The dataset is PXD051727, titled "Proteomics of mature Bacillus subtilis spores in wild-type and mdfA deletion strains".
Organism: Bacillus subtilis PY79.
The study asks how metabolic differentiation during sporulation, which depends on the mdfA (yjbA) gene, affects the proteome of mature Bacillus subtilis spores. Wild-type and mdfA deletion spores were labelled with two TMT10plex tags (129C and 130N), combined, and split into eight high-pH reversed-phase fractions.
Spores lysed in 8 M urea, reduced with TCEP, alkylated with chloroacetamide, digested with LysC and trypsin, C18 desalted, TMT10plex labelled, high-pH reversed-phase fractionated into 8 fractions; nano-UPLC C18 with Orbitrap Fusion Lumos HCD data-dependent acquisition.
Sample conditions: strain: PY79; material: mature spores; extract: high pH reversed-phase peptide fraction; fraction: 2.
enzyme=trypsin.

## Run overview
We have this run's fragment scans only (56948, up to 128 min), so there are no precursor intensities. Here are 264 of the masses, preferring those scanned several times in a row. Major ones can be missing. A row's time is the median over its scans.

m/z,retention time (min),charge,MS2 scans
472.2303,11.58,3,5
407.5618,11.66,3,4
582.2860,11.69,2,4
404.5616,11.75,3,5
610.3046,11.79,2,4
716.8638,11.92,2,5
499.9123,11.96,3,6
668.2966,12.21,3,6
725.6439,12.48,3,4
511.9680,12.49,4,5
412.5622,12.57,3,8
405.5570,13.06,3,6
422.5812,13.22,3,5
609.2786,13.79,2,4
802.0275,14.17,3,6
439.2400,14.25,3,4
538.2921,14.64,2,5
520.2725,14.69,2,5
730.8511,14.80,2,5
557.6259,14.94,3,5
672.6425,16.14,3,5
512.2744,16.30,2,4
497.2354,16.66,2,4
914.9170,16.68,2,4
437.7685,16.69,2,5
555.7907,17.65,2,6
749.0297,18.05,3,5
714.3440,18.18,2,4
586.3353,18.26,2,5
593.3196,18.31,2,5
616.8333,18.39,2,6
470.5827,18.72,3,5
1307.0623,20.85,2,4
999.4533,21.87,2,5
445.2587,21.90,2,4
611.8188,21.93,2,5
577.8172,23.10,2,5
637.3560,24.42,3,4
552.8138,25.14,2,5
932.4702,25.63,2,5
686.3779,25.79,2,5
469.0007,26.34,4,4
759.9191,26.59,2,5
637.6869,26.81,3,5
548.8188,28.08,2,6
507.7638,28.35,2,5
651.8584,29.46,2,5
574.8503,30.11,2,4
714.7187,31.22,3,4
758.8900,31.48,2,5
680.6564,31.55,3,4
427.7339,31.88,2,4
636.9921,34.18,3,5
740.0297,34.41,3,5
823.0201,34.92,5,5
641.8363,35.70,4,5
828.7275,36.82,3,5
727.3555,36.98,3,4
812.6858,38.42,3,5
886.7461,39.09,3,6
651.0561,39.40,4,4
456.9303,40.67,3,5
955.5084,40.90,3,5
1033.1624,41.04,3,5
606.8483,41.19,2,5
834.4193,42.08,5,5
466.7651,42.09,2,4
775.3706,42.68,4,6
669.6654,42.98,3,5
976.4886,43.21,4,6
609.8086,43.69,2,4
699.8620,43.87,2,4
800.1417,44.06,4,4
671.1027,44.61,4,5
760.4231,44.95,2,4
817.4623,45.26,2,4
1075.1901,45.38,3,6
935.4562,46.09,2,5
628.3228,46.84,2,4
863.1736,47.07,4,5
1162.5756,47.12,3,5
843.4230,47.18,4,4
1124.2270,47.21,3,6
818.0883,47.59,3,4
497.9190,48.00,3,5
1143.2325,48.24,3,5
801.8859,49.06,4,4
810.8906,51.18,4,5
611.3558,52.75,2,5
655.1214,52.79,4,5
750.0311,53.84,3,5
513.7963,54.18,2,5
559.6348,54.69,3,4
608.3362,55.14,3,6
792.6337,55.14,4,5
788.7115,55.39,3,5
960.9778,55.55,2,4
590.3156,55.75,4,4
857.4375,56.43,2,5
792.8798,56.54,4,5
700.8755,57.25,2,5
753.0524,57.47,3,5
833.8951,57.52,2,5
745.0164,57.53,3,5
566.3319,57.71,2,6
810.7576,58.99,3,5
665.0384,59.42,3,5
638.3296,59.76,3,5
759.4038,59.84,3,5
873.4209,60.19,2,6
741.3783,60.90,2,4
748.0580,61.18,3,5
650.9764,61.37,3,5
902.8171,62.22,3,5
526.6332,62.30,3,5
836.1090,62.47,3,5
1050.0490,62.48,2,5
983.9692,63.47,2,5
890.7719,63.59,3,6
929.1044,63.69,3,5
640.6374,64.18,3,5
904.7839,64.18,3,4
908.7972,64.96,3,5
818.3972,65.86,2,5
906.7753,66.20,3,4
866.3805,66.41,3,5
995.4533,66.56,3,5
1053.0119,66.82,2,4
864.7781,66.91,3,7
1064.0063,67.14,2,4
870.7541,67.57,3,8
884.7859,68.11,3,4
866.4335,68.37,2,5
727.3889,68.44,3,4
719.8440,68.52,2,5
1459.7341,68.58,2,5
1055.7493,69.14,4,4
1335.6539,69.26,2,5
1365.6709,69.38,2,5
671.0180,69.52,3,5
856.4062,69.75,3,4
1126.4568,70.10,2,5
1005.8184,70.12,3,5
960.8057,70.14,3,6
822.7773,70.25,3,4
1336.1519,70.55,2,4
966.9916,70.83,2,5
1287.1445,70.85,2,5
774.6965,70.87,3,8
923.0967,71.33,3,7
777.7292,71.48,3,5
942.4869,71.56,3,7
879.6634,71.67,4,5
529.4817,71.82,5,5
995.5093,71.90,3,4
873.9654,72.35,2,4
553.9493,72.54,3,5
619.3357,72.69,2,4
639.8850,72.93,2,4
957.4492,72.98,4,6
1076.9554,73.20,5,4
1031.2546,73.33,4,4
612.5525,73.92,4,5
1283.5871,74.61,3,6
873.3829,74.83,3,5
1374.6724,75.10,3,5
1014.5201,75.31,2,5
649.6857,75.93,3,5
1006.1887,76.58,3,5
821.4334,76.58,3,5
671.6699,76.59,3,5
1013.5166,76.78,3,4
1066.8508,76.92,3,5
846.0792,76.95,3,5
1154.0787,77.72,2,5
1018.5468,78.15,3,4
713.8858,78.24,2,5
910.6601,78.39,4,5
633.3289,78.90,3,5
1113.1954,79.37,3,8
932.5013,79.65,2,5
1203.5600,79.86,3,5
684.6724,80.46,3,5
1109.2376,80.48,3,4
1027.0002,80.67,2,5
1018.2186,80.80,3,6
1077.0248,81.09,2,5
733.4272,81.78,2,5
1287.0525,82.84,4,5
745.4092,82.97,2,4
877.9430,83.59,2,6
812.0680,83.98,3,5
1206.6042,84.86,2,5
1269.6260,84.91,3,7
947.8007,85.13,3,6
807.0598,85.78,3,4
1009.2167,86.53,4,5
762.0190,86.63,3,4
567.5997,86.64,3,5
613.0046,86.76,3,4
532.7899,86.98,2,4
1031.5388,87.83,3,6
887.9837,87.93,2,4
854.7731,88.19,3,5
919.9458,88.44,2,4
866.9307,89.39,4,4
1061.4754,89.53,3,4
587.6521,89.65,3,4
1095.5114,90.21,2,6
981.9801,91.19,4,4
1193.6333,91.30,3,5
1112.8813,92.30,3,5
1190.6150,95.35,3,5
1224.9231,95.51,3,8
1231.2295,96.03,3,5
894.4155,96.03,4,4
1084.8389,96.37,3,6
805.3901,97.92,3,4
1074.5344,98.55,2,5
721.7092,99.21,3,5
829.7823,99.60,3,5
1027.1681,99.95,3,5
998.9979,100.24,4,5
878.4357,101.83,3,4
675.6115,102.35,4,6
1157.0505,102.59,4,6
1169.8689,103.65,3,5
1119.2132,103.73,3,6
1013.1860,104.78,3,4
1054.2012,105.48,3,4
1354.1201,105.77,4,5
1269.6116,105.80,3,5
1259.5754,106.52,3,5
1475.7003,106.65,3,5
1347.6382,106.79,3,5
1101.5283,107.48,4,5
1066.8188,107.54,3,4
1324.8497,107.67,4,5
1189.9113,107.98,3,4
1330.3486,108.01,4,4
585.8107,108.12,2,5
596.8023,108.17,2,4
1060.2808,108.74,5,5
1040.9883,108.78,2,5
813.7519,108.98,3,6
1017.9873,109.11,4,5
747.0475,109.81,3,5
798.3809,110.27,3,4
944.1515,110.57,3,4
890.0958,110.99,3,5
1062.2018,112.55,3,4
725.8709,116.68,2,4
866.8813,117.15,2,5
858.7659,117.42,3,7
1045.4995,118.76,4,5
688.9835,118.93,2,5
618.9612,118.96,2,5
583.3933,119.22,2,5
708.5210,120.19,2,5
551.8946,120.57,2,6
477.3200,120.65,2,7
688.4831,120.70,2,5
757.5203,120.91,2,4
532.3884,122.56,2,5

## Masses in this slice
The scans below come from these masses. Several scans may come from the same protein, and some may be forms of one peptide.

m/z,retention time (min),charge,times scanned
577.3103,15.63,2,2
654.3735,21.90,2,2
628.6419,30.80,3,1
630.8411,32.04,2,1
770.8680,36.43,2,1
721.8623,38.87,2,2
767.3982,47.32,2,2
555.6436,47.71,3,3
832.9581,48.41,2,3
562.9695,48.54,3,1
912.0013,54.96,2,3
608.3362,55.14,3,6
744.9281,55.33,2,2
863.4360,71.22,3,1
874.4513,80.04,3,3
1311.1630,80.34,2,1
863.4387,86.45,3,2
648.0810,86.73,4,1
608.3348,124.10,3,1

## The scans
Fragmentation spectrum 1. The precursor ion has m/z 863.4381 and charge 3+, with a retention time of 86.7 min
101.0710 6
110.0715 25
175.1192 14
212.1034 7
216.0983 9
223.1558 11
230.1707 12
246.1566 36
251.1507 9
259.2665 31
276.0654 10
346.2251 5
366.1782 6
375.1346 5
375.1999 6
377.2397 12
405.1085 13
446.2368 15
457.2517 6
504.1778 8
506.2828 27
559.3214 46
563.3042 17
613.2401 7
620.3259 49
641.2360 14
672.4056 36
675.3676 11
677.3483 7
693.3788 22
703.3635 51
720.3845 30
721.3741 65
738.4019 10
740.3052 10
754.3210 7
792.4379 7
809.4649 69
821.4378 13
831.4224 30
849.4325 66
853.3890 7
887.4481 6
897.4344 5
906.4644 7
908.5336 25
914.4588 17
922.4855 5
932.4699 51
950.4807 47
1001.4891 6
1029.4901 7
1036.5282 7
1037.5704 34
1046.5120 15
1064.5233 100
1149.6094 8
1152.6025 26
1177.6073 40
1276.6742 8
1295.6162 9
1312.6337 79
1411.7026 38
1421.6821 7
Putative peptide: (tmt)-FEGGTQTNIVC(cam)DEVHILAEAR [0.99]
Protein: Uncharacterized protein YqjE (yqjE, P54542)
Matched peaks:
101.0710  imm Q
110.0715  imm H
175.1192  y1
216.0983  int TN
223.1558  int HI-CO
230.1707  whole tag
246.1566  y2
251.1507  int HI
276.0654  int C(cam)D
366.1782  int EVH
375.1346  int VC(cam)D
375.1999  y3
377.2397  b1
405.1085  int C(cam)DE
446.2368  y4
504.1778  int VC(cam)DE
506.2828  b2
559.3214  y5
563.3042  b3
620.3259  b4
672.4056  y6
693.3788  a5
703.3635  b5-H2O
721.3741  b5
792.4379  y7-NH3
809.4649  y7
821.4378  a6
831.4224  b6-H2O
849.4325  b6
908.5336  y8
922.4855  a7
932.4699  b7-H2O
950.4807  b7
1036.5282  a8
1037.5704  y9
1046.5120  b8-H2O
1064.5233  b8
1149.6094  a9
1152.6025  y10
1177.6073  b9
1276.6742  b10
1295.6162  y11-NH3
1312.6337  y11
1411.7026  y12

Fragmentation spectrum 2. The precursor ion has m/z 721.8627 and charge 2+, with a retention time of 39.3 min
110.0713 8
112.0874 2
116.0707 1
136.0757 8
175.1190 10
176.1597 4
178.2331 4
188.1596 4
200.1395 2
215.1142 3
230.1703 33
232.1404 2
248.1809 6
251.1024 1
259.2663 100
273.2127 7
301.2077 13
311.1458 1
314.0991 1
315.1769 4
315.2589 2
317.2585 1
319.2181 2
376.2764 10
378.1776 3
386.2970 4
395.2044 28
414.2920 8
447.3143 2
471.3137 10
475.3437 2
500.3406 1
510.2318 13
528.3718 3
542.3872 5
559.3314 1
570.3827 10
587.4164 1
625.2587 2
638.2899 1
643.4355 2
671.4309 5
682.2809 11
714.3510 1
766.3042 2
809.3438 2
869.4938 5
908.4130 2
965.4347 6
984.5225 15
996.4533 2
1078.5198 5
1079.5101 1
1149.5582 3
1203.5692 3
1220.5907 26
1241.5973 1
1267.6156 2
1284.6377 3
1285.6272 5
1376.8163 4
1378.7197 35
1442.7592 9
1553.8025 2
Putative peptide: (tmt)-ALGVTM(ox)N(deam)DYGR [0.90]
Protein: Putative 3-methyladenine DNA glycosylase (yxlJ, P94378)
Matched peaks:
112.0874  imm R-NH3
136.0757  imm Y
175.1190  y1
215.1142  y2-NH3
230.1703  whole tag
232.1404  y2
273.2127  a1
301.2077  b1
378.1776  y3-NH3
386.2970  a2
395.2044  y3
414.2920  b2
471.3137  b3
510.2318  y4
542.3872  a4
570.3827  b4
625.2587  y5
643.4355  a5
671.4309  b5
809.3438  y7-CH4SO
869.4938  b7-CH4SO
908.4130  y8-CH4SO
965.4347  y9-CH4SO
984.5225  b8-CH4SO
1078.5198  y10-CH4SO

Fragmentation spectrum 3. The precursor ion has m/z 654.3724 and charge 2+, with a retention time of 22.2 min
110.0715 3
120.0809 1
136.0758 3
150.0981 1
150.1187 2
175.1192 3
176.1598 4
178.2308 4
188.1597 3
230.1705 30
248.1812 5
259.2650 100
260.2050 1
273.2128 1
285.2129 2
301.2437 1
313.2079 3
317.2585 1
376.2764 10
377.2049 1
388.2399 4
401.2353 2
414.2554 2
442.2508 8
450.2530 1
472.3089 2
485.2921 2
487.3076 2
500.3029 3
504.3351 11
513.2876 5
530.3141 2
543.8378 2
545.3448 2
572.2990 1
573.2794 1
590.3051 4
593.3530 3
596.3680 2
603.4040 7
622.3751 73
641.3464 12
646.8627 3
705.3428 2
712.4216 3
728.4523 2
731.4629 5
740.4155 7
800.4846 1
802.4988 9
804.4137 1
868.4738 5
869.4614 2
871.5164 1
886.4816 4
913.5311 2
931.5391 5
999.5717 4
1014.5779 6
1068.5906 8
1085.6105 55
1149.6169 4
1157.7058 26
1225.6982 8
Putative peptide: (tmt)-M(ox)EAQVQK(tmt) [0.90]
Protein: Uncharacterized protein YqjE (yqjE, P54542)
Matched peaks:
230.1705  whole tag
376.2764  y1
377.2049  b1
442.2508  b2-CH4SO
487.3076  y2-NH3
504.3351  y2
513.2876  b3-CH4SO
603.4040  y3
622.3751  precursor-CH4SO++
641.3464  b4-CH4SO
705.3428  b4
731.4629  y4
740.4155  b5-CH4SO
802.4988  y5
804.4137  b5
868.4738  b6-CH4SO
913.5311  y6-H2O
931.5391  y6

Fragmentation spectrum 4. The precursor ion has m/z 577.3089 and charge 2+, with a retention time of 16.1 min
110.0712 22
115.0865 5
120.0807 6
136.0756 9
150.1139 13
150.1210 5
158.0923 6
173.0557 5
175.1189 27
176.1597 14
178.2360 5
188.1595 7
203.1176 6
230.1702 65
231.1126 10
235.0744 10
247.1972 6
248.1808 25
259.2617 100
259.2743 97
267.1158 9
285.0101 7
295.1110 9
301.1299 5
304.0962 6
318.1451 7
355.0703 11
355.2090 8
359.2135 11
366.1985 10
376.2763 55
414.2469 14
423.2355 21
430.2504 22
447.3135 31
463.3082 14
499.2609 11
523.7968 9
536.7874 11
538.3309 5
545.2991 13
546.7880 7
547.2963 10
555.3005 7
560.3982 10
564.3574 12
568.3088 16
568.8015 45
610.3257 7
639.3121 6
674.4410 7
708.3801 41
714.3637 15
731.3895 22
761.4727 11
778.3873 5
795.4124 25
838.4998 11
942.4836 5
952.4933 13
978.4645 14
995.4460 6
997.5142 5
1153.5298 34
Putative peptide: (tmt)-ERTDFTR [0.90]
Protein: General stress protein Ctc (ctc, P14194)
Matched peaks:
120.0807  imm F
158.0923  y1-NH3
175.1189  y1
230.1702  whole tag
359.2135  b1
366.1985  b4++
423.2355  y3
568.3088  precursor-H2O++
568.8015  precursor-NH3++
639.3121  y5
714.3637  b4-NH3
731.3895  b4
778.3873  y6-NH3
795.4124  y6

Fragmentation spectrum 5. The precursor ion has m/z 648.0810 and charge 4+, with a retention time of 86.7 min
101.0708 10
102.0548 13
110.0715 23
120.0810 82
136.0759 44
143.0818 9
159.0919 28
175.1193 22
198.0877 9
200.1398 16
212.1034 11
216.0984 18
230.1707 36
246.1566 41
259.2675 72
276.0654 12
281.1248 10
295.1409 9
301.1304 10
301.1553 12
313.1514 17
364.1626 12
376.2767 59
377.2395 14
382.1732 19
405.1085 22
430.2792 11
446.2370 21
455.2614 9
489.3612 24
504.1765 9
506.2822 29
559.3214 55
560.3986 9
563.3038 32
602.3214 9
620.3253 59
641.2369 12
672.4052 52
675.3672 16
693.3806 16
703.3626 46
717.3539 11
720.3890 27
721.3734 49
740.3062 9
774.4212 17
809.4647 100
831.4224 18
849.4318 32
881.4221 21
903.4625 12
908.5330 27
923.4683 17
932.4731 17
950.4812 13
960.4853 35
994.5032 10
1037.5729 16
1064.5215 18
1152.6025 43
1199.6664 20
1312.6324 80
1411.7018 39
Putative peptide: (tmt)-FEGGTQTNIVC(cam)DEVHILAEAR selected as M+1 [0.99]
Protein: Uncharacterized protein YqjE (yqjE, P54542)
Matched peaks:
101.0708  imm Q
102.0548  imm E
110.0715  imm H
120.0810  imm F
175.1193  y1
198.0877  int TN-H2O
216.0984  int TN
230.1707  whole tag
246.1566  y2
276.0654  int C(cam)D
377.2395  b1
405.1085  int C(cam)DE
446.2370  y4
504.1765  int VC(cam)DE
506.2822  b2
559.3214  y5
563.3038  b3
620.3253  b4
672.4052  y6
693.3806  a5
703.3626  b5-H2O
721.3734  b5
809.4647  y7
831.4224  b6-H2O
849.4318  b6
908.5330  y8
932.4731  b7-H2O
950.4812  b7
1037.5729  y9
1064.5215  b8
1152.6025  y10
1312.6324  y11
1411.7018  y12

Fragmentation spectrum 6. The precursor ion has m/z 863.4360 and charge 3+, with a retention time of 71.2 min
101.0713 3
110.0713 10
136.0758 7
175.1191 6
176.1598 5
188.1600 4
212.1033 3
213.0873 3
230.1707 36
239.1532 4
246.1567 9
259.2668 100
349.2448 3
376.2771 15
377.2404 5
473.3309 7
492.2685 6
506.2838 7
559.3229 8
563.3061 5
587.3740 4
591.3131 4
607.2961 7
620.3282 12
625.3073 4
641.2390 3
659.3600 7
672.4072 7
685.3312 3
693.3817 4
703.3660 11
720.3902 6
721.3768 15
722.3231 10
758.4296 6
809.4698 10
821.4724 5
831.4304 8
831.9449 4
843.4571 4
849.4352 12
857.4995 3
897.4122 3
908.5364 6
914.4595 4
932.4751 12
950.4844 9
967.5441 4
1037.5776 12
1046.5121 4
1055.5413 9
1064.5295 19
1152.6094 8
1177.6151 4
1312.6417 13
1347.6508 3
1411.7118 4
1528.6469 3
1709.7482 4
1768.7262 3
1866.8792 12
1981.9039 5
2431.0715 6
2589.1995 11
The same precursor as scan 1, but 15 min earlier. Shared peaks include scan 1's y5, y6, y7, y8, y9, y10, y11 and y12.
Putative peptide: (tmt)-FEGGTQTNIVC(cam)DEVHILAEAR [0.99]
Protein: Uncharacterized protein YqjE (yqjE, P54542)
Matched peaks:
101.0713  imm Q
110.0713  imm H
175.1191  y1
230.1707  whole tag
246.1567  y2
349.2448  a1
377.2404  b1
506.2838  b2
559.3229  y5
563.3061  b3
620.3282  b4
672.4072  y6
693.3817  a5
703.3660  b5-H2O
721.3768  b5
809.4698  y7
831.4304  b6-H2O
849.4352  b6
908.5364  y8
932.4751  b7-H2O
950.4844  b7
1037.5776  y9
1046.5121  b8-H2O
1064.5295  b8
1152.6094  y10
1177.6151  b9
1312.6417  y11
1411.7118  y12

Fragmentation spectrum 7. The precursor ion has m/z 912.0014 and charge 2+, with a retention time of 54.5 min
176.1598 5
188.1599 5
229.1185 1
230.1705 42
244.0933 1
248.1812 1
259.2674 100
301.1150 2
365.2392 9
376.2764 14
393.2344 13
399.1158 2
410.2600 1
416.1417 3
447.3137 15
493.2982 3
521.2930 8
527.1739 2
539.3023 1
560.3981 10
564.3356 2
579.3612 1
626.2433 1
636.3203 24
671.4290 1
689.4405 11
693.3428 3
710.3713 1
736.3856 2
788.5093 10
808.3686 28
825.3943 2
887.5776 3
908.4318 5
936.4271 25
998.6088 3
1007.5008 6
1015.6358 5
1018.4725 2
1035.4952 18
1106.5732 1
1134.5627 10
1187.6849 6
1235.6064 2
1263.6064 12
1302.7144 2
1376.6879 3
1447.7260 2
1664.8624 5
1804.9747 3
Putative peptide: (tmt)-YQDGDQVVEIAK(tmt) [0.99]
Protein: Uncharacterized protein YqjE (yqjE, P54542)
Matched peaks:
229.1185  int VE
230.1705  whole tag
244.0933  int QD
301.1150  int QDG
365.2392  a1
376.2764  y1
393.2344  b1
416.1417  int QDGD
447.3137  y2
493.2982  a2
521.2930  b2
560.3981  y3
636.3203  b3
671.4290  y4-H2O
689.4405  y4
693.3428  b4
788.5093  y5
808.3686  b5
887.5776  y6
908.4318  a6
936.4271  b6
998.6088  y7-NH3
1007.5008  a7
1015.6358  y7
1018.4725  b7-NH3
1035.4952  b7
1106.5732  a8
1134.5627  b8
1187.6849  y9
1235.6064  a9
1263.6064  b9
1302.7144  y10
1376.6879  b10
1447.7260  b11

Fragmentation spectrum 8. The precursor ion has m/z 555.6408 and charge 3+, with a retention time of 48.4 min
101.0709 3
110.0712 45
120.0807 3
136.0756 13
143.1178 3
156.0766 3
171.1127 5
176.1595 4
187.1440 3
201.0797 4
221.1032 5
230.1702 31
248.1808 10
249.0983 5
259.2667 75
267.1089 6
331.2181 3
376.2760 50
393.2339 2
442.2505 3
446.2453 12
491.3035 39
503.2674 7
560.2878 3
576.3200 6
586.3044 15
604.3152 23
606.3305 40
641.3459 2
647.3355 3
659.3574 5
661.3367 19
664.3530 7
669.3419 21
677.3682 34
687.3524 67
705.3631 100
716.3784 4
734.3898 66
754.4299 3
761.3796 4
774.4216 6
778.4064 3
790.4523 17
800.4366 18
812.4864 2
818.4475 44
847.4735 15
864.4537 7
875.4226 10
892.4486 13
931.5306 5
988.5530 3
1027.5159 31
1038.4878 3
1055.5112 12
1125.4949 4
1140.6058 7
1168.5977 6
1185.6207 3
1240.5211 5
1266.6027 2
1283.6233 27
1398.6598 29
Putative peptide: (tmt)-TDGTTILGADDK(tmt) [0.99]
Protein: Uncharacterized protein YqjE (yqjE, P54542)
Matched peaks:
143.1178  int LG-CO
171.1127  int LG
230.1702  whole tag
331.2181  b1
376.2760  y1
446.2453  b2
491.3035  y2
503.2674  b3
576.3200  a4
586.3044  b4-H2O
604.3152  b4
606.3305  y3
659.3574  y4-H2O
677.3682  y4
687.3524  b5-H2O
705.3631  b5
716.3784  y5-H2O
734.3898  y5
790.4523  a6
800.4366  b6-H2O
818.4475  b6
847.4735  y6
931.5306  b7
988.5530  b8

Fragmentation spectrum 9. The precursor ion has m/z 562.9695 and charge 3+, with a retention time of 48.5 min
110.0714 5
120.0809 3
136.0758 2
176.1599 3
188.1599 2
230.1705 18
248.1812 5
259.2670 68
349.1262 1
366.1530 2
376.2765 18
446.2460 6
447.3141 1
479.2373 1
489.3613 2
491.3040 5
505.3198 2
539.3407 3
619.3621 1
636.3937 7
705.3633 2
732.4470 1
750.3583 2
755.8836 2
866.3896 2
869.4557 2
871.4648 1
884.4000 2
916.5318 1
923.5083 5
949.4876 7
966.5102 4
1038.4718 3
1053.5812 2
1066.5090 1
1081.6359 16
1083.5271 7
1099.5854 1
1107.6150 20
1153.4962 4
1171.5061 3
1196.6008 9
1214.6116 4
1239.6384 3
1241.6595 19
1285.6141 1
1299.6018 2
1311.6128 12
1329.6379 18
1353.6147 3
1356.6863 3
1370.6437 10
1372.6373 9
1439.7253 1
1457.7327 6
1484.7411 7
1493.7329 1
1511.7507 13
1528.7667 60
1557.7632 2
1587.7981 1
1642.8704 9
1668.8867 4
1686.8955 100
Putative peptide: (tmt)-TDGTTILGADDK(tmt) with a sodium ion in place of a proton (+21.982 Da); the site is not settled [0.40]
Protein: Uncharacterized protein YqjE (yqjE, P54542), if the peptide is right
Matched peaks:
230.1705  whole tag
376.2765  y1
446.2460  b2
491.3040  y2
705.3633  b5
869.4557  y6
1196.6008  b10
1241.6595  y10
1356.6863  y11
1686.8955  precursor

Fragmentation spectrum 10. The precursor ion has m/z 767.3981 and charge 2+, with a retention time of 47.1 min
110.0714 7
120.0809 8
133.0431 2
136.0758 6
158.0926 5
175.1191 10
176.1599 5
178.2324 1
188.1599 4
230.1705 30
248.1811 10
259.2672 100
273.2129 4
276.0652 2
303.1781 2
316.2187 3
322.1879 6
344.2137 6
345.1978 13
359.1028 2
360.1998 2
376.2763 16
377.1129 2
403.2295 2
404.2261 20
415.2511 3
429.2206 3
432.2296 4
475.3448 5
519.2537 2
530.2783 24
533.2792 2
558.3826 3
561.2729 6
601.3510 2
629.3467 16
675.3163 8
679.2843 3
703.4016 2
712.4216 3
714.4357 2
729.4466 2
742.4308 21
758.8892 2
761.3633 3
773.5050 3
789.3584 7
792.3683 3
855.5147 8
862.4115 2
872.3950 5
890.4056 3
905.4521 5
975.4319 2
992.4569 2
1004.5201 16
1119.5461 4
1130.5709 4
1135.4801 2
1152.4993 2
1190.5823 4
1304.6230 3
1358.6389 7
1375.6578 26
Putative peptide: (tmt)-NADVLIC(cam)DTAGR [0.99]
Protein: Signal recognition particle receptor FtsY (ftsY, P51835)
Matched peaks:
133.0431  imm C(cam)
158.0926  y1-NH3
175.1191  y1
230.1705  whole tag
303.1781  y3
316.2187  a1
344.2137  b1
359.1028  int C(cam)DT-H2O
377.1129  int C(cam)DT
404.2261  y4
415.2511  b2
519.2537  y5
530.2783  b3
601.3510  a4
629.3467  b4
679.2843  y6
714.4357  a5
742.4308  b5
758.8892  precursor-NH3++
792.3683  y7
855.5147  b6
905.4521  y8
1004.5201  y9
1119.5461  y10
1130.5709  b8
1190.5823  y11

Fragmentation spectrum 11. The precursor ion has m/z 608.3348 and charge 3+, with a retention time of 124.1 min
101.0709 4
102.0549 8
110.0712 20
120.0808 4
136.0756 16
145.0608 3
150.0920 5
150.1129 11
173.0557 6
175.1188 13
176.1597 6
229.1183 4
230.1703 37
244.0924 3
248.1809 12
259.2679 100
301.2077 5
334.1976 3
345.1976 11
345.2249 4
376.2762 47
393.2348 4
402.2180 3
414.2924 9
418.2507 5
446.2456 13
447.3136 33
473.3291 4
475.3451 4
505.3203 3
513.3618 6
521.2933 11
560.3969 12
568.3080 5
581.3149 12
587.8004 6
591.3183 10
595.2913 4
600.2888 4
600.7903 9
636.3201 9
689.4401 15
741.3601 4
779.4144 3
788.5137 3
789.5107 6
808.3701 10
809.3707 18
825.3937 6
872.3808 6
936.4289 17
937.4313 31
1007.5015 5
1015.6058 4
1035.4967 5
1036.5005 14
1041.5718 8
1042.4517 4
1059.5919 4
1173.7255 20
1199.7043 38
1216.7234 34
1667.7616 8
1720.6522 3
Same neutral mass as scan 7, in a different charge state, but 70 min later. The peaks in common include that scan's b5, b6, b7, y1, y2, y3, y4 and y5.
Putative peptide: (tmt)-YQDGDQVVEIAK(tmt) [0.99]
Protein: Uncharacterized protein YqjE (yqjE, P54542)
Matched peaks:
101.0709  imm Q
102.0549  imm E
136.0756  imm Y
230.1703  whole tag
345.2249  y4++
376.2762  y1
393.2348  b1
447.3136  y2
521.2933  b2
560.3969  y3
636.3201  b3
689.4401  y4
788.5137  y5
808.3701  b5
936.4289  b6
1007.5015  a7
1035.4967  b7

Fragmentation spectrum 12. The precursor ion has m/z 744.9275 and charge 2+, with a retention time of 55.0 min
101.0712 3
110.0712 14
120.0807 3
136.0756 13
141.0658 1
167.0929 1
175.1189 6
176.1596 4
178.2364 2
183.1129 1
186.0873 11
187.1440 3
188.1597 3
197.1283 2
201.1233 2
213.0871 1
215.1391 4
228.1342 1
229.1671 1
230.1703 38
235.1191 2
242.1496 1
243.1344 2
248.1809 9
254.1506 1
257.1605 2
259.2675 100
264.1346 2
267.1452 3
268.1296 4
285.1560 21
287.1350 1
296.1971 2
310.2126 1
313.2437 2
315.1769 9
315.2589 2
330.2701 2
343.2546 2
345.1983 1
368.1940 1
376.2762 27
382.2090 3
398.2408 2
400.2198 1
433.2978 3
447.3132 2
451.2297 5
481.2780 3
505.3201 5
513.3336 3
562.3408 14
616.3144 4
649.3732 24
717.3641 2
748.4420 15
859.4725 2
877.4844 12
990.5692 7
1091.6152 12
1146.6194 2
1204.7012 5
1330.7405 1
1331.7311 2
Putative peptide: NAVITLEVSGEK(tmt) [0.99]
Protein: General stress protein Ctc (ctc, P14194)
Matched peaks:
186.0873  b2
230.1703  whole tag
257.1605  a3
267.1452  b3-H2O
268.1296  b3-NH3
285.1560  b3
376.2762  y1
398.2408  b4
481.2780  b5-H2O
505.3201  y2
562.3408  y3
649.3732  y4
748.4420  y5
859.4725  y6-H2O
877.4844  y6
990.5692  y7
1091.6152  y8
1204.7012  y9

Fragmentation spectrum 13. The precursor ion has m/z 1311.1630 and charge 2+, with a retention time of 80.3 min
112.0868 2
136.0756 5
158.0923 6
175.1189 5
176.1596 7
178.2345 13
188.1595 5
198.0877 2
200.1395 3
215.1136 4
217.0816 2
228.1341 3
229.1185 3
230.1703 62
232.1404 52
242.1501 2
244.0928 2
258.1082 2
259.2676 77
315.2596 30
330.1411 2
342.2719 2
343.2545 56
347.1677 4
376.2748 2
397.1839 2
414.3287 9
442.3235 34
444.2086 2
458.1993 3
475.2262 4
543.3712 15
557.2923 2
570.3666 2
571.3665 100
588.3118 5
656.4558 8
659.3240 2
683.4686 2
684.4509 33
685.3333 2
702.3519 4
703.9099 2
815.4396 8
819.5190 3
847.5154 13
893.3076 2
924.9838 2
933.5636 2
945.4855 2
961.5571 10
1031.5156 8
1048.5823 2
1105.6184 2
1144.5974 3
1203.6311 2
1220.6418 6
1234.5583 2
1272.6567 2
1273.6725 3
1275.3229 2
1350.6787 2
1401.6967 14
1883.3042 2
Putative peptide: (tmt)-LVEIYNSGDEQISELNIQDGR [0.99]
Protein: Signal recognition particle receptor FtsY (ftsY, P51835)
Matched peaks:
112.0868  imm R-NH3
136.0756  imm Y
158.0923  y1-NH3
175.1189  y1
200.1395  int LN-CO
215.1136  y2-NH3
217.0816  int SE
228.1341  int LN
229.1185  int VE
230.1703  whole tag
232.1404  y2
242.1501  int QI
244.0928  int QD
258.1082  int EQ
315.2596  a1
330.1411  y3-NH3
343.2545  b1
347.1677  y3
414.3287  a2
442.3235  b2
444.2086  int SELN
458.1993  y4-NH3
475.2262  y4
543.3712  a3
571.3665  b3
588.3118  y5
656.4558  a4
684.4509  b4
685.3333  y6-NH3
702.3519  y6
815.4396  y7
819.5190  a5
847.5154  b5
933.5636  a6
961.5571  b6
1031.5156  y9
1048.5823  b7
1105.6184  b8
1144.5974  y10
1220.6418  b9
1272.6567  y11
1401.6967  y12

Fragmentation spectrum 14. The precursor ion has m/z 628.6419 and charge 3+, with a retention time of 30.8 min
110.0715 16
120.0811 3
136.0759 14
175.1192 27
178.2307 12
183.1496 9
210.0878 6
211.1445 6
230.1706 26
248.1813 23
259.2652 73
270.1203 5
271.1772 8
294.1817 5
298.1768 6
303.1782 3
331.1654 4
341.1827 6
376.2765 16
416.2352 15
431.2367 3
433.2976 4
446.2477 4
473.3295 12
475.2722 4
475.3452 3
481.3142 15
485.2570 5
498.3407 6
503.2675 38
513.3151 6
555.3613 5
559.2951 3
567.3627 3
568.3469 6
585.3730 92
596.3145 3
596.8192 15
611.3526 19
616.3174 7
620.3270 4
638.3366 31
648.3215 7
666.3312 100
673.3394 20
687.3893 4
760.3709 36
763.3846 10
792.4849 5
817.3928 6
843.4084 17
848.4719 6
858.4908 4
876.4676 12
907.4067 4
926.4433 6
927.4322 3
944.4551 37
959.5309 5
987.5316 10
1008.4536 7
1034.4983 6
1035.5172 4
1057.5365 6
Putative peptide: (tmt)-ADSYPITM(ox)SGGQQQR [0.99]
Protein: Probable amino-acid import ATP-binding protein YxeO (yxeO, P54954)
Matched peaks:
136.0759  imm Y
175.1192  y1
230.1706  whole tag
303.1782  y2
416.2352  b2
431.2367  y3
475.2722  a3
485.2570  b3-H2O
503.2675  b3
559.2951  y4
616.3174  y5
638.3366  a4
648.3215  b4-H2O
666.3312  b4
673.3394  y6
760.3709  y7
763.3846  b5
843.4084  y8-CH4SO
848.4719  a6
876.4676  b6
907.4067  y8
944.4551  y9-CH4SO
1008.4536  y9
1057.5365  y10-CH4SO

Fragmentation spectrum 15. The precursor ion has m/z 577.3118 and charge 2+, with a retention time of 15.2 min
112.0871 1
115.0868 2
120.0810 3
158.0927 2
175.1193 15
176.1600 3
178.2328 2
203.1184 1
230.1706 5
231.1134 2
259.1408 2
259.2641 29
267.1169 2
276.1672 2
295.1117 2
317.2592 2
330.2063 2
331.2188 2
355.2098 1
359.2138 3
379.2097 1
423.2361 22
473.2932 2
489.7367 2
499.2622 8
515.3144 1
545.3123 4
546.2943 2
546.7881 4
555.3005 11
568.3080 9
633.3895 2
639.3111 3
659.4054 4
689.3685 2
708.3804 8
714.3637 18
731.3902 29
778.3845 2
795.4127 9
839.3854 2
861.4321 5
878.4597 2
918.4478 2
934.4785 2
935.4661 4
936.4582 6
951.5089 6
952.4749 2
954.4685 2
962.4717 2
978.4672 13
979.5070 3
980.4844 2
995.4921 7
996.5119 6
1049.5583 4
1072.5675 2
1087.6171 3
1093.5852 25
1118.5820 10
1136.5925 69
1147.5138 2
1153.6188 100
Same precursor as scan 4. Recurring here: scan 4's b1, b4, y1, y3, y5 and y6.
Putative peptide: (tmt)-ERTDFTR [0.99]
Protein: General stress protein Ctc (ctc, P14194)
Matched peaks:
112.0871  imm R-NH3
120.0810  imm F
158.0927  y1-NH3
175.1193  y1
230.1706  whole tag
259.1408  y2-NH3
276.1672  y2
331.2188  a1
359.2138  b1
423.2361  y3
515.3144  b2
568.3080  precursor-H2O++
639.3111  y5
714.3637  b4-NH3
731.3902  b4
778.3845  y6-NH3
795.4127  y6
861.4321  b5-NH3
878.4597  b5
951.5089  a6
962.4717  b6-NH3
979.5070  b6
1153.6188  precursor

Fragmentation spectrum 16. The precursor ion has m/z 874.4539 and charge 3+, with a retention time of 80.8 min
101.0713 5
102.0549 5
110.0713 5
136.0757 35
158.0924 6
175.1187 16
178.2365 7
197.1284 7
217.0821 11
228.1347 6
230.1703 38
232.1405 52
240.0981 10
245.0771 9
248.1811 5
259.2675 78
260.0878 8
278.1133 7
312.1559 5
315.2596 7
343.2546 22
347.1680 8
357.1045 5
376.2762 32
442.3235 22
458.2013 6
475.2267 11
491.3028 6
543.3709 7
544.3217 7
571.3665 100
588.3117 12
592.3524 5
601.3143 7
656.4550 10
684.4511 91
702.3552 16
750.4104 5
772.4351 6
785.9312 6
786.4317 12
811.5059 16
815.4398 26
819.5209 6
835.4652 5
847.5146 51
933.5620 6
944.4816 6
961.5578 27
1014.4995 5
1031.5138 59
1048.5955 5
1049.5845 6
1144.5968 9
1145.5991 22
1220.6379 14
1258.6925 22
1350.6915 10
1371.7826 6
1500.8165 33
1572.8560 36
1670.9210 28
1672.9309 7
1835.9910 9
Same neutral mass as scan 13, at another charge and at about the same time. The peaks in common include scan 13's y2, y3, y4, y5, y6, y7, y9 and y10.
Putative peptide: (tmt)-LVEIYNSGDEQISELNIQDGR [0.90]
Protein: Signal recognition particle receptor FtsY (ftsY, P51835)
Matched peaks:
101.0713  imm Q
102.0549  imm E
136.0757  imm Y
158.0924  y1-NH3
175.1187  y1
217.0821  int SE
228.1347  int LN
230.1703  whole tag
232.1405  y2
245.0771  int DE
260.0878  int SGD
278.1133  int YN
315.2596  a1
343.2546  b1
347.1680  y3
442.3235  b2
458.2013  y4-NH3
475.2267  y4
543.3709  a3
571.3665  b3
588.3117  y5
656.4550  a4
684.4511  b4
702.3552  y6
815.4398  y7
819.5209  a5
847.5146  b5
933.5620  a6
944.4816  y8
961.5578  b6
1031.5138  y9
1048.5955  b7
1144.5968  y10
1220.6379  b9

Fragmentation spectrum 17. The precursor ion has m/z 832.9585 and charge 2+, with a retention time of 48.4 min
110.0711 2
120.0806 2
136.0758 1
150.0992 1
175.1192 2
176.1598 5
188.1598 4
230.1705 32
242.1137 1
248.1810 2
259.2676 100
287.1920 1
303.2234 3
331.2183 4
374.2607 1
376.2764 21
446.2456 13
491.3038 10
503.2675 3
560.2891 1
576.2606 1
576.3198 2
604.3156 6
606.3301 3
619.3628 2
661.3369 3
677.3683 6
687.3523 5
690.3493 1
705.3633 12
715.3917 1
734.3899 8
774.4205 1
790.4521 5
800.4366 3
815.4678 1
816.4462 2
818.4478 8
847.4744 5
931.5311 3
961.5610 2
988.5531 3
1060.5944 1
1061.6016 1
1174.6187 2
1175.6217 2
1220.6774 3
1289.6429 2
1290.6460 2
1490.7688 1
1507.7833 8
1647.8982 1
Same neutral mass as scan 8, in a different charge state and at about the same time. Recurring here: that scan's b7, b8, y1, y2, y3, y4, y5 and y6.
Putative peptide: (tmt)-TDGTTILGADDK(tmt) [0.99]
Protein: Uncharacterized protein YqjE (yqjE, P54542)
Matched peaks:
230.1705  whole tag
303.2234  a1
331.2183  b1
376.2764  y1
446.2456  b2
491.3038  y2
503.2675  b3
576.3198  a4
604.3156  b4
606.3301  y3
677.3683  y4
687.3523  b5-H2O
705.3633  b5
734.3899  y5
790.4521  a6
800.4366  b6-H2O
818.4478  b6
847.4744  y6
931.5311  b7
988.5531  b8
1061.6016  y8
1174.6187  b10
1175.6217  b10 13C
1289.6429  b11
1290.6460  b11 13C

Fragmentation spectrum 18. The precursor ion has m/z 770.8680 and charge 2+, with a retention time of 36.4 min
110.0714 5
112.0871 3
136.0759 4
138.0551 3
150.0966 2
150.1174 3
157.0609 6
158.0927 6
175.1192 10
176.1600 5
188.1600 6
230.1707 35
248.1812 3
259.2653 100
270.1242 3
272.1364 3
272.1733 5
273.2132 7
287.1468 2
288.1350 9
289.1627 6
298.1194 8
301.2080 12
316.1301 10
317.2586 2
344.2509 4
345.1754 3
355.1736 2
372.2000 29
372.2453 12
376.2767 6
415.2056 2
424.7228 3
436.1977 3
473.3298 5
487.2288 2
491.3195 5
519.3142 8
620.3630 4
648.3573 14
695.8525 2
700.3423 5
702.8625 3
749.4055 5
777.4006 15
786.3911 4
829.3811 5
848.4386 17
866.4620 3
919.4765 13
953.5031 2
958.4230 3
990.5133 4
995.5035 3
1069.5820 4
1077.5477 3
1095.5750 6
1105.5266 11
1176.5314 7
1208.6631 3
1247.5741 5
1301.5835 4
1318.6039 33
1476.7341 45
Putative peptide: (tmt)-AAFEEAAADM(ox)GGR [0.99]
Protein: Uncharacterized protein YqjE (yqjE, P54542)
Matched peaks:
112.0871  imm R-NH3
158.0927  y1-NH3
175.1192  y1
230.1707  whole tag
272.1364  y3-NH3
273.2132  a1
289.1627  y3
301.2080  b1
344.2509  a2
372.2000  y4-CH4SO
372.2453  b2
436.1977  y4
487.2288  y5-CH4SO
491.3195  a3
519.3142  b3
620.3630  a4
648.3573  b4
700.3423  y8-CH4SO
749.4055  a5
777.4006  b5
829.3811  y9-CH4SO
848.4386  b6
919.4765  b7
958.4230  y10-CH4SO
990.5133  b8
1176.5314  y12-CH4SO

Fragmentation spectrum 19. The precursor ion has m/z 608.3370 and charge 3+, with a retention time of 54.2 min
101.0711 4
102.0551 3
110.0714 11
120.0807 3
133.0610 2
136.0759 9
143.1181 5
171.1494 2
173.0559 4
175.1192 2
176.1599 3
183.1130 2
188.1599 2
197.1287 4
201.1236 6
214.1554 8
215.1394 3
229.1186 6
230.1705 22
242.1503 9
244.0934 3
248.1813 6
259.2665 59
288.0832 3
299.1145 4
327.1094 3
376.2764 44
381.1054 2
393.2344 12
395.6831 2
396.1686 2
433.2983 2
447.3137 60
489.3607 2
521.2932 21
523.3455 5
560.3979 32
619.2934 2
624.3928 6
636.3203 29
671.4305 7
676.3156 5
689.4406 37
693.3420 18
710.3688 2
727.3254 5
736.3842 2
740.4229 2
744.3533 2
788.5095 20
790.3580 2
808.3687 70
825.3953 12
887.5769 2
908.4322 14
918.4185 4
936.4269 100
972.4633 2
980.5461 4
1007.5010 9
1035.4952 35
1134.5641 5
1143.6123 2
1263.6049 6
The same neutral mass as scan 7, in a different charge state and at about the same time. The peaks in common include scan 7's b8, b9, y1, y2, y3, y4, y5 and y6.
Putative peptide: (tmt)-YQDGDQVVEIAK(tmt) [0.99]
Protein: Uncharacterized protein YqjE (yqjE, P54542)
Matched peaks:
101.0711  imm Q
102.0551  imm E
136.0759  imm Y
173.0559  int DG
201.1236  int VE-CO
229.1186  int VE
230.1705  whole tag
244.0934  int QD
288.0832  int DGD
376.2764  y1
393.2344  b1
447.3137  y2
521.2932  b2
560.3979  y3
619.2934  b3-NH3
636.3203  b3
671.4305  y4-H2O
676.3156  b4-NH3
689.4406  y4
693.3420  b4
788.5095  y5
790.3580  b5-H2O
808.3687  b5
887.5769  y6
908.4322  a6
918.4185  b6-H2O
936.4269  b6
1007.5010  a7
1035.4952  b7
1134.5641  b8
1263.6049  b9

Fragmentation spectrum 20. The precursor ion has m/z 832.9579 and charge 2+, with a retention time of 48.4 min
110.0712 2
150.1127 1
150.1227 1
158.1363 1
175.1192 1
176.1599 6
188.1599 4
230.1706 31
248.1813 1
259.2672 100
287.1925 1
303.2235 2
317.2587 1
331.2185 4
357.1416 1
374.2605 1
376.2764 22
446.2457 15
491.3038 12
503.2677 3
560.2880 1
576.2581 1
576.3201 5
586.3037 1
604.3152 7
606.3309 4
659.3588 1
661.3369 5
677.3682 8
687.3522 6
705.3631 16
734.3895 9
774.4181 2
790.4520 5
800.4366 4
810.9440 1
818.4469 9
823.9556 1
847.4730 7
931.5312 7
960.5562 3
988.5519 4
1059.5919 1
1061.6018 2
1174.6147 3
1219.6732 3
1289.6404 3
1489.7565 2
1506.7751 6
Same neutral mass as scan 8, in a different charge state and at about the same time. Recurring here: scan 8's b7, b8, y1, y2, y3, y4, y5 and y6.
Putative peptide: (tmt)-TDGTTILGADDK(tmt) [0.99]
Protein: Uncharacterized protein YqjE (yqjE, P54542)
Matched peaks:
230.1706  whole tag
303.2235  a1
331.2185  b1
376.2764  y1
446.2457  b2
491.3038  y2
503.2677  b3
576.3201  a4
586.3037  b4-H2O
604.3152  b4
606.3309  y3
659.3588  y4-H2O
677.3682  y4
687.3522  b5-H2O
705.3631  b5
734.3895  y5
790.4520  a6
800.4366  b6-H2O
818.4469  b6
823.9556  precursor-H2O++
847.4730  y6
931.5312  b7
960.5562  y7
988.5519  b8
1059.5919  b9
1061.6018  y8
1174.6147  b10
1219.6732  y10
1289.6404  b11

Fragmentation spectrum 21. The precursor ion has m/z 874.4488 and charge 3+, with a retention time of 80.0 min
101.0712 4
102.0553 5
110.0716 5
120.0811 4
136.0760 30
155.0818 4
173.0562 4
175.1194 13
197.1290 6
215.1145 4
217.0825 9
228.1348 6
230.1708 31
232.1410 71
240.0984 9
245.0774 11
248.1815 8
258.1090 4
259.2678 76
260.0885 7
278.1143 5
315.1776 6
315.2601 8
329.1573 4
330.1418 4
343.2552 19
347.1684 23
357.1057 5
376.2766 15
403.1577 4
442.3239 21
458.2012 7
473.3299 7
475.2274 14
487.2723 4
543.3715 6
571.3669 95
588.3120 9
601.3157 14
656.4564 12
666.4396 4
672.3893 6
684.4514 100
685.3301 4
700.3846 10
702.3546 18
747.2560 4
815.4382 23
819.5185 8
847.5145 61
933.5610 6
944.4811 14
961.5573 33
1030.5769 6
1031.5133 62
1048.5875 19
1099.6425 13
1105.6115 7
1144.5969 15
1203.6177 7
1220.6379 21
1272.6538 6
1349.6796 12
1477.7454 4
Same neutral mass as scan 13, in a different charge state and at about the same time. The peaks in common include scan 13's y3, y4, y5, y6, y7, y9, y10 and y11.
Putative peptide: (tmt)-LVEIYNSGDEQISELNIQDGR [0.99]
Protein: Signal recognition particle receptor FtsY (ftsY, P51835)
Matched peaks:
101.0712  imm Q
102.0553  imm E
136.0760  imm Y
173.0562  int GD
175.1194  y1
215.1145  y2-NH3
217.0825  int SE
228.1348  int LN
230.1708  whole tag
232.1410  y2
240.0984  int EQ-H2O
245.0774  int DE
258.1090  int EQ
260.0885  int SGD
278.1143  int YN
315.2601  a1
329.1573  y3-H2O
330.1418  y3-NH3
343.2552  b1
347.1684  y3
442.3239  b2
458.2012  y4-NH3
475.2274  y4
543.3715  a3
571.3669  b3
588.3120  y5
656.4564  a4
666.4396  b4-H2O
684.4514  b4
685.3301  y6-NH3
702.3546  y6
815.4382  y7
819.5185  a5
847.5145  b5
933.5610  a6
944.4811  y8
961.5573  b6
1030.5769  b7-H2O
1031.5133  y9
1048.5875  b7
1105.6115  b8
1144.5969  y10
1203.6177  b9-NH3
1220.6379  b9
1272.6538  y11
1349.6796  b10
1477.7454  b11

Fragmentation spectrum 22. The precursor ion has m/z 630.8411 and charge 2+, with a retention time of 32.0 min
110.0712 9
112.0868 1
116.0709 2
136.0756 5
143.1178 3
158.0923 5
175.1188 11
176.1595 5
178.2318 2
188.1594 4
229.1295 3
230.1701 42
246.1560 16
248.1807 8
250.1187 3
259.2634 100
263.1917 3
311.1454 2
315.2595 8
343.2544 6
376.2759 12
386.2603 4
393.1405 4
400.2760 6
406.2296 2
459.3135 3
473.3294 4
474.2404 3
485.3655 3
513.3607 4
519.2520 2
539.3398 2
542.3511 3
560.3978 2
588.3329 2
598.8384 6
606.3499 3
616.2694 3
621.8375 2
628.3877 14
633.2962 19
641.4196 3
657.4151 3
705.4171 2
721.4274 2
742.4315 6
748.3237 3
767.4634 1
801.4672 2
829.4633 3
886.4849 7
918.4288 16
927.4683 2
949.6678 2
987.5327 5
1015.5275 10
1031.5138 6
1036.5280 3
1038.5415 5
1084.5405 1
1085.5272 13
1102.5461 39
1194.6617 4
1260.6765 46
Putative peptide: (tmt)-IGIDNSGEAR [0.99]
Protein: Putative 3-methyladenine DNA glycosylase (yxlJ, P94378)
Matched peaks:
112.0868  imm R-NH3
158.0923  y1-NH3
175.1188  y1
229.1295  y2-NH3
230.1701  whole tag
246.1560  y2
315.2595  a1
343.2544  b1
400.2760  b2
485.3655  a3
513.3607  b3
519.2520  y5
616.2694  y6-NH3
621.8375  precursor-H2O++
628.3877  b4
633.2962  y6
742.4315  b5
748.3237  y7
801.4672  a6
829.4633  b6
886.4849  b7
918.4288  y9
987.5327  a8
1015.5275  b8
1260.6765  precursor

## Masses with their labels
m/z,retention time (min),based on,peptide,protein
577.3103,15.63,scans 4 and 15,(tmt)-ERTDFTR,ctc
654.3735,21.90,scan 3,(tmt)-M(ox)EAQVQK(tmt),yqjE
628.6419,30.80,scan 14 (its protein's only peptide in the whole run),(tmt)-ADSYPITM(ox)SGGQQQR,yxeO (rests on one peptide)
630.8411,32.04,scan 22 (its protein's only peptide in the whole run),(tmt)-IGIDNSGEAR,yxlJ (rests on one peptide)
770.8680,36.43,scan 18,(tmt)-AAFEEAAADM(ox)GGR,yqjE
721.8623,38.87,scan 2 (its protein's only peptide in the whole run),(tmt)-ALGVTM(ox)N(deam)DYGR,yxlJ (rests on one peptide)
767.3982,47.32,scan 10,(tmt)-NADVLIC(cam)DTAGR,ftsY
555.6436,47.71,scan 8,(tmt)-TDGTTILGADDK(tmt),yqjE
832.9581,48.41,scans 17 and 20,(tmt)-TDGTTILGADDK(tmt),yqjE
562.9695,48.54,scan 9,"(tmt)-TDGTTILGADDK(tmt) plus a sodium ion in place of a proton (+21.982 Da), site not determined (only a guess)","yqjE, if the peptide is right"
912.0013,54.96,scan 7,(tmt)-YQDGDQVVEIAK(tmt),yqjE
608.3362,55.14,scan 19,(tmt)-YQDGDQVVEIAK(tmt),yqjE
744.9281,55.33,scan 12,NAVITLEVSGEK(tmt),ctc
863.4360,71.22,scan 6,(tmt)-FEGGTQTNIVC(cam)DEVHILAEAR,yqjE
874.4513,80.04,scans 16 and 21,(tmt)-LVEIYNSGDEQISELNIQDGR,ftsY
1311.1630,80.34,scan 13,(tmt)-LVEIYNSGDEQISELNIQDGR,ftsY
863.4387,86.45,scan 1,(tmt)-FEGGTQTNIVC(cam)DEVHILAEAR,yqjE
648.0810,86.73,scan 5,(tmt)-FEGGTQTNIVC(cam)DEVHILAEAR selected as M+1,yqjE
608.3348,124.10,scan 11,(tmt)-YQDGDQVVEIAK(tmt),yqjE

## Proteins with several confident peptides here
- Scans 1, 3, 5, 6, 7, 8, 11, 17, 18, 19 and 20: 5 peptides of Uncharacterized protein YqjE (yqjE, P54542). These scans cover residues 97-108, 229-249, 256-262, 265-277 and 291-302 of its 371 residues. Scan 9 may belong here too.
- Scans 2 and 22: 2 peptides of Putative 3-methyladenine DNA glycosylase (yxlJ, P94378). These scans cover residues 137-147 and 171-180 of its 196 residues.
- Scans 4, 12 and 15: 2 peptides of General stress protein Ctc (ctc, P14194). These scans cover residues 8-14 and 57-68 of its 204 residues.
- Scans 10, 13, 16 and 21: 2 peptides of Signal recognition particle receptor FtsY (ftsY, P51835). These scans cover residues 99-119 and 202-213 of its 329 residues.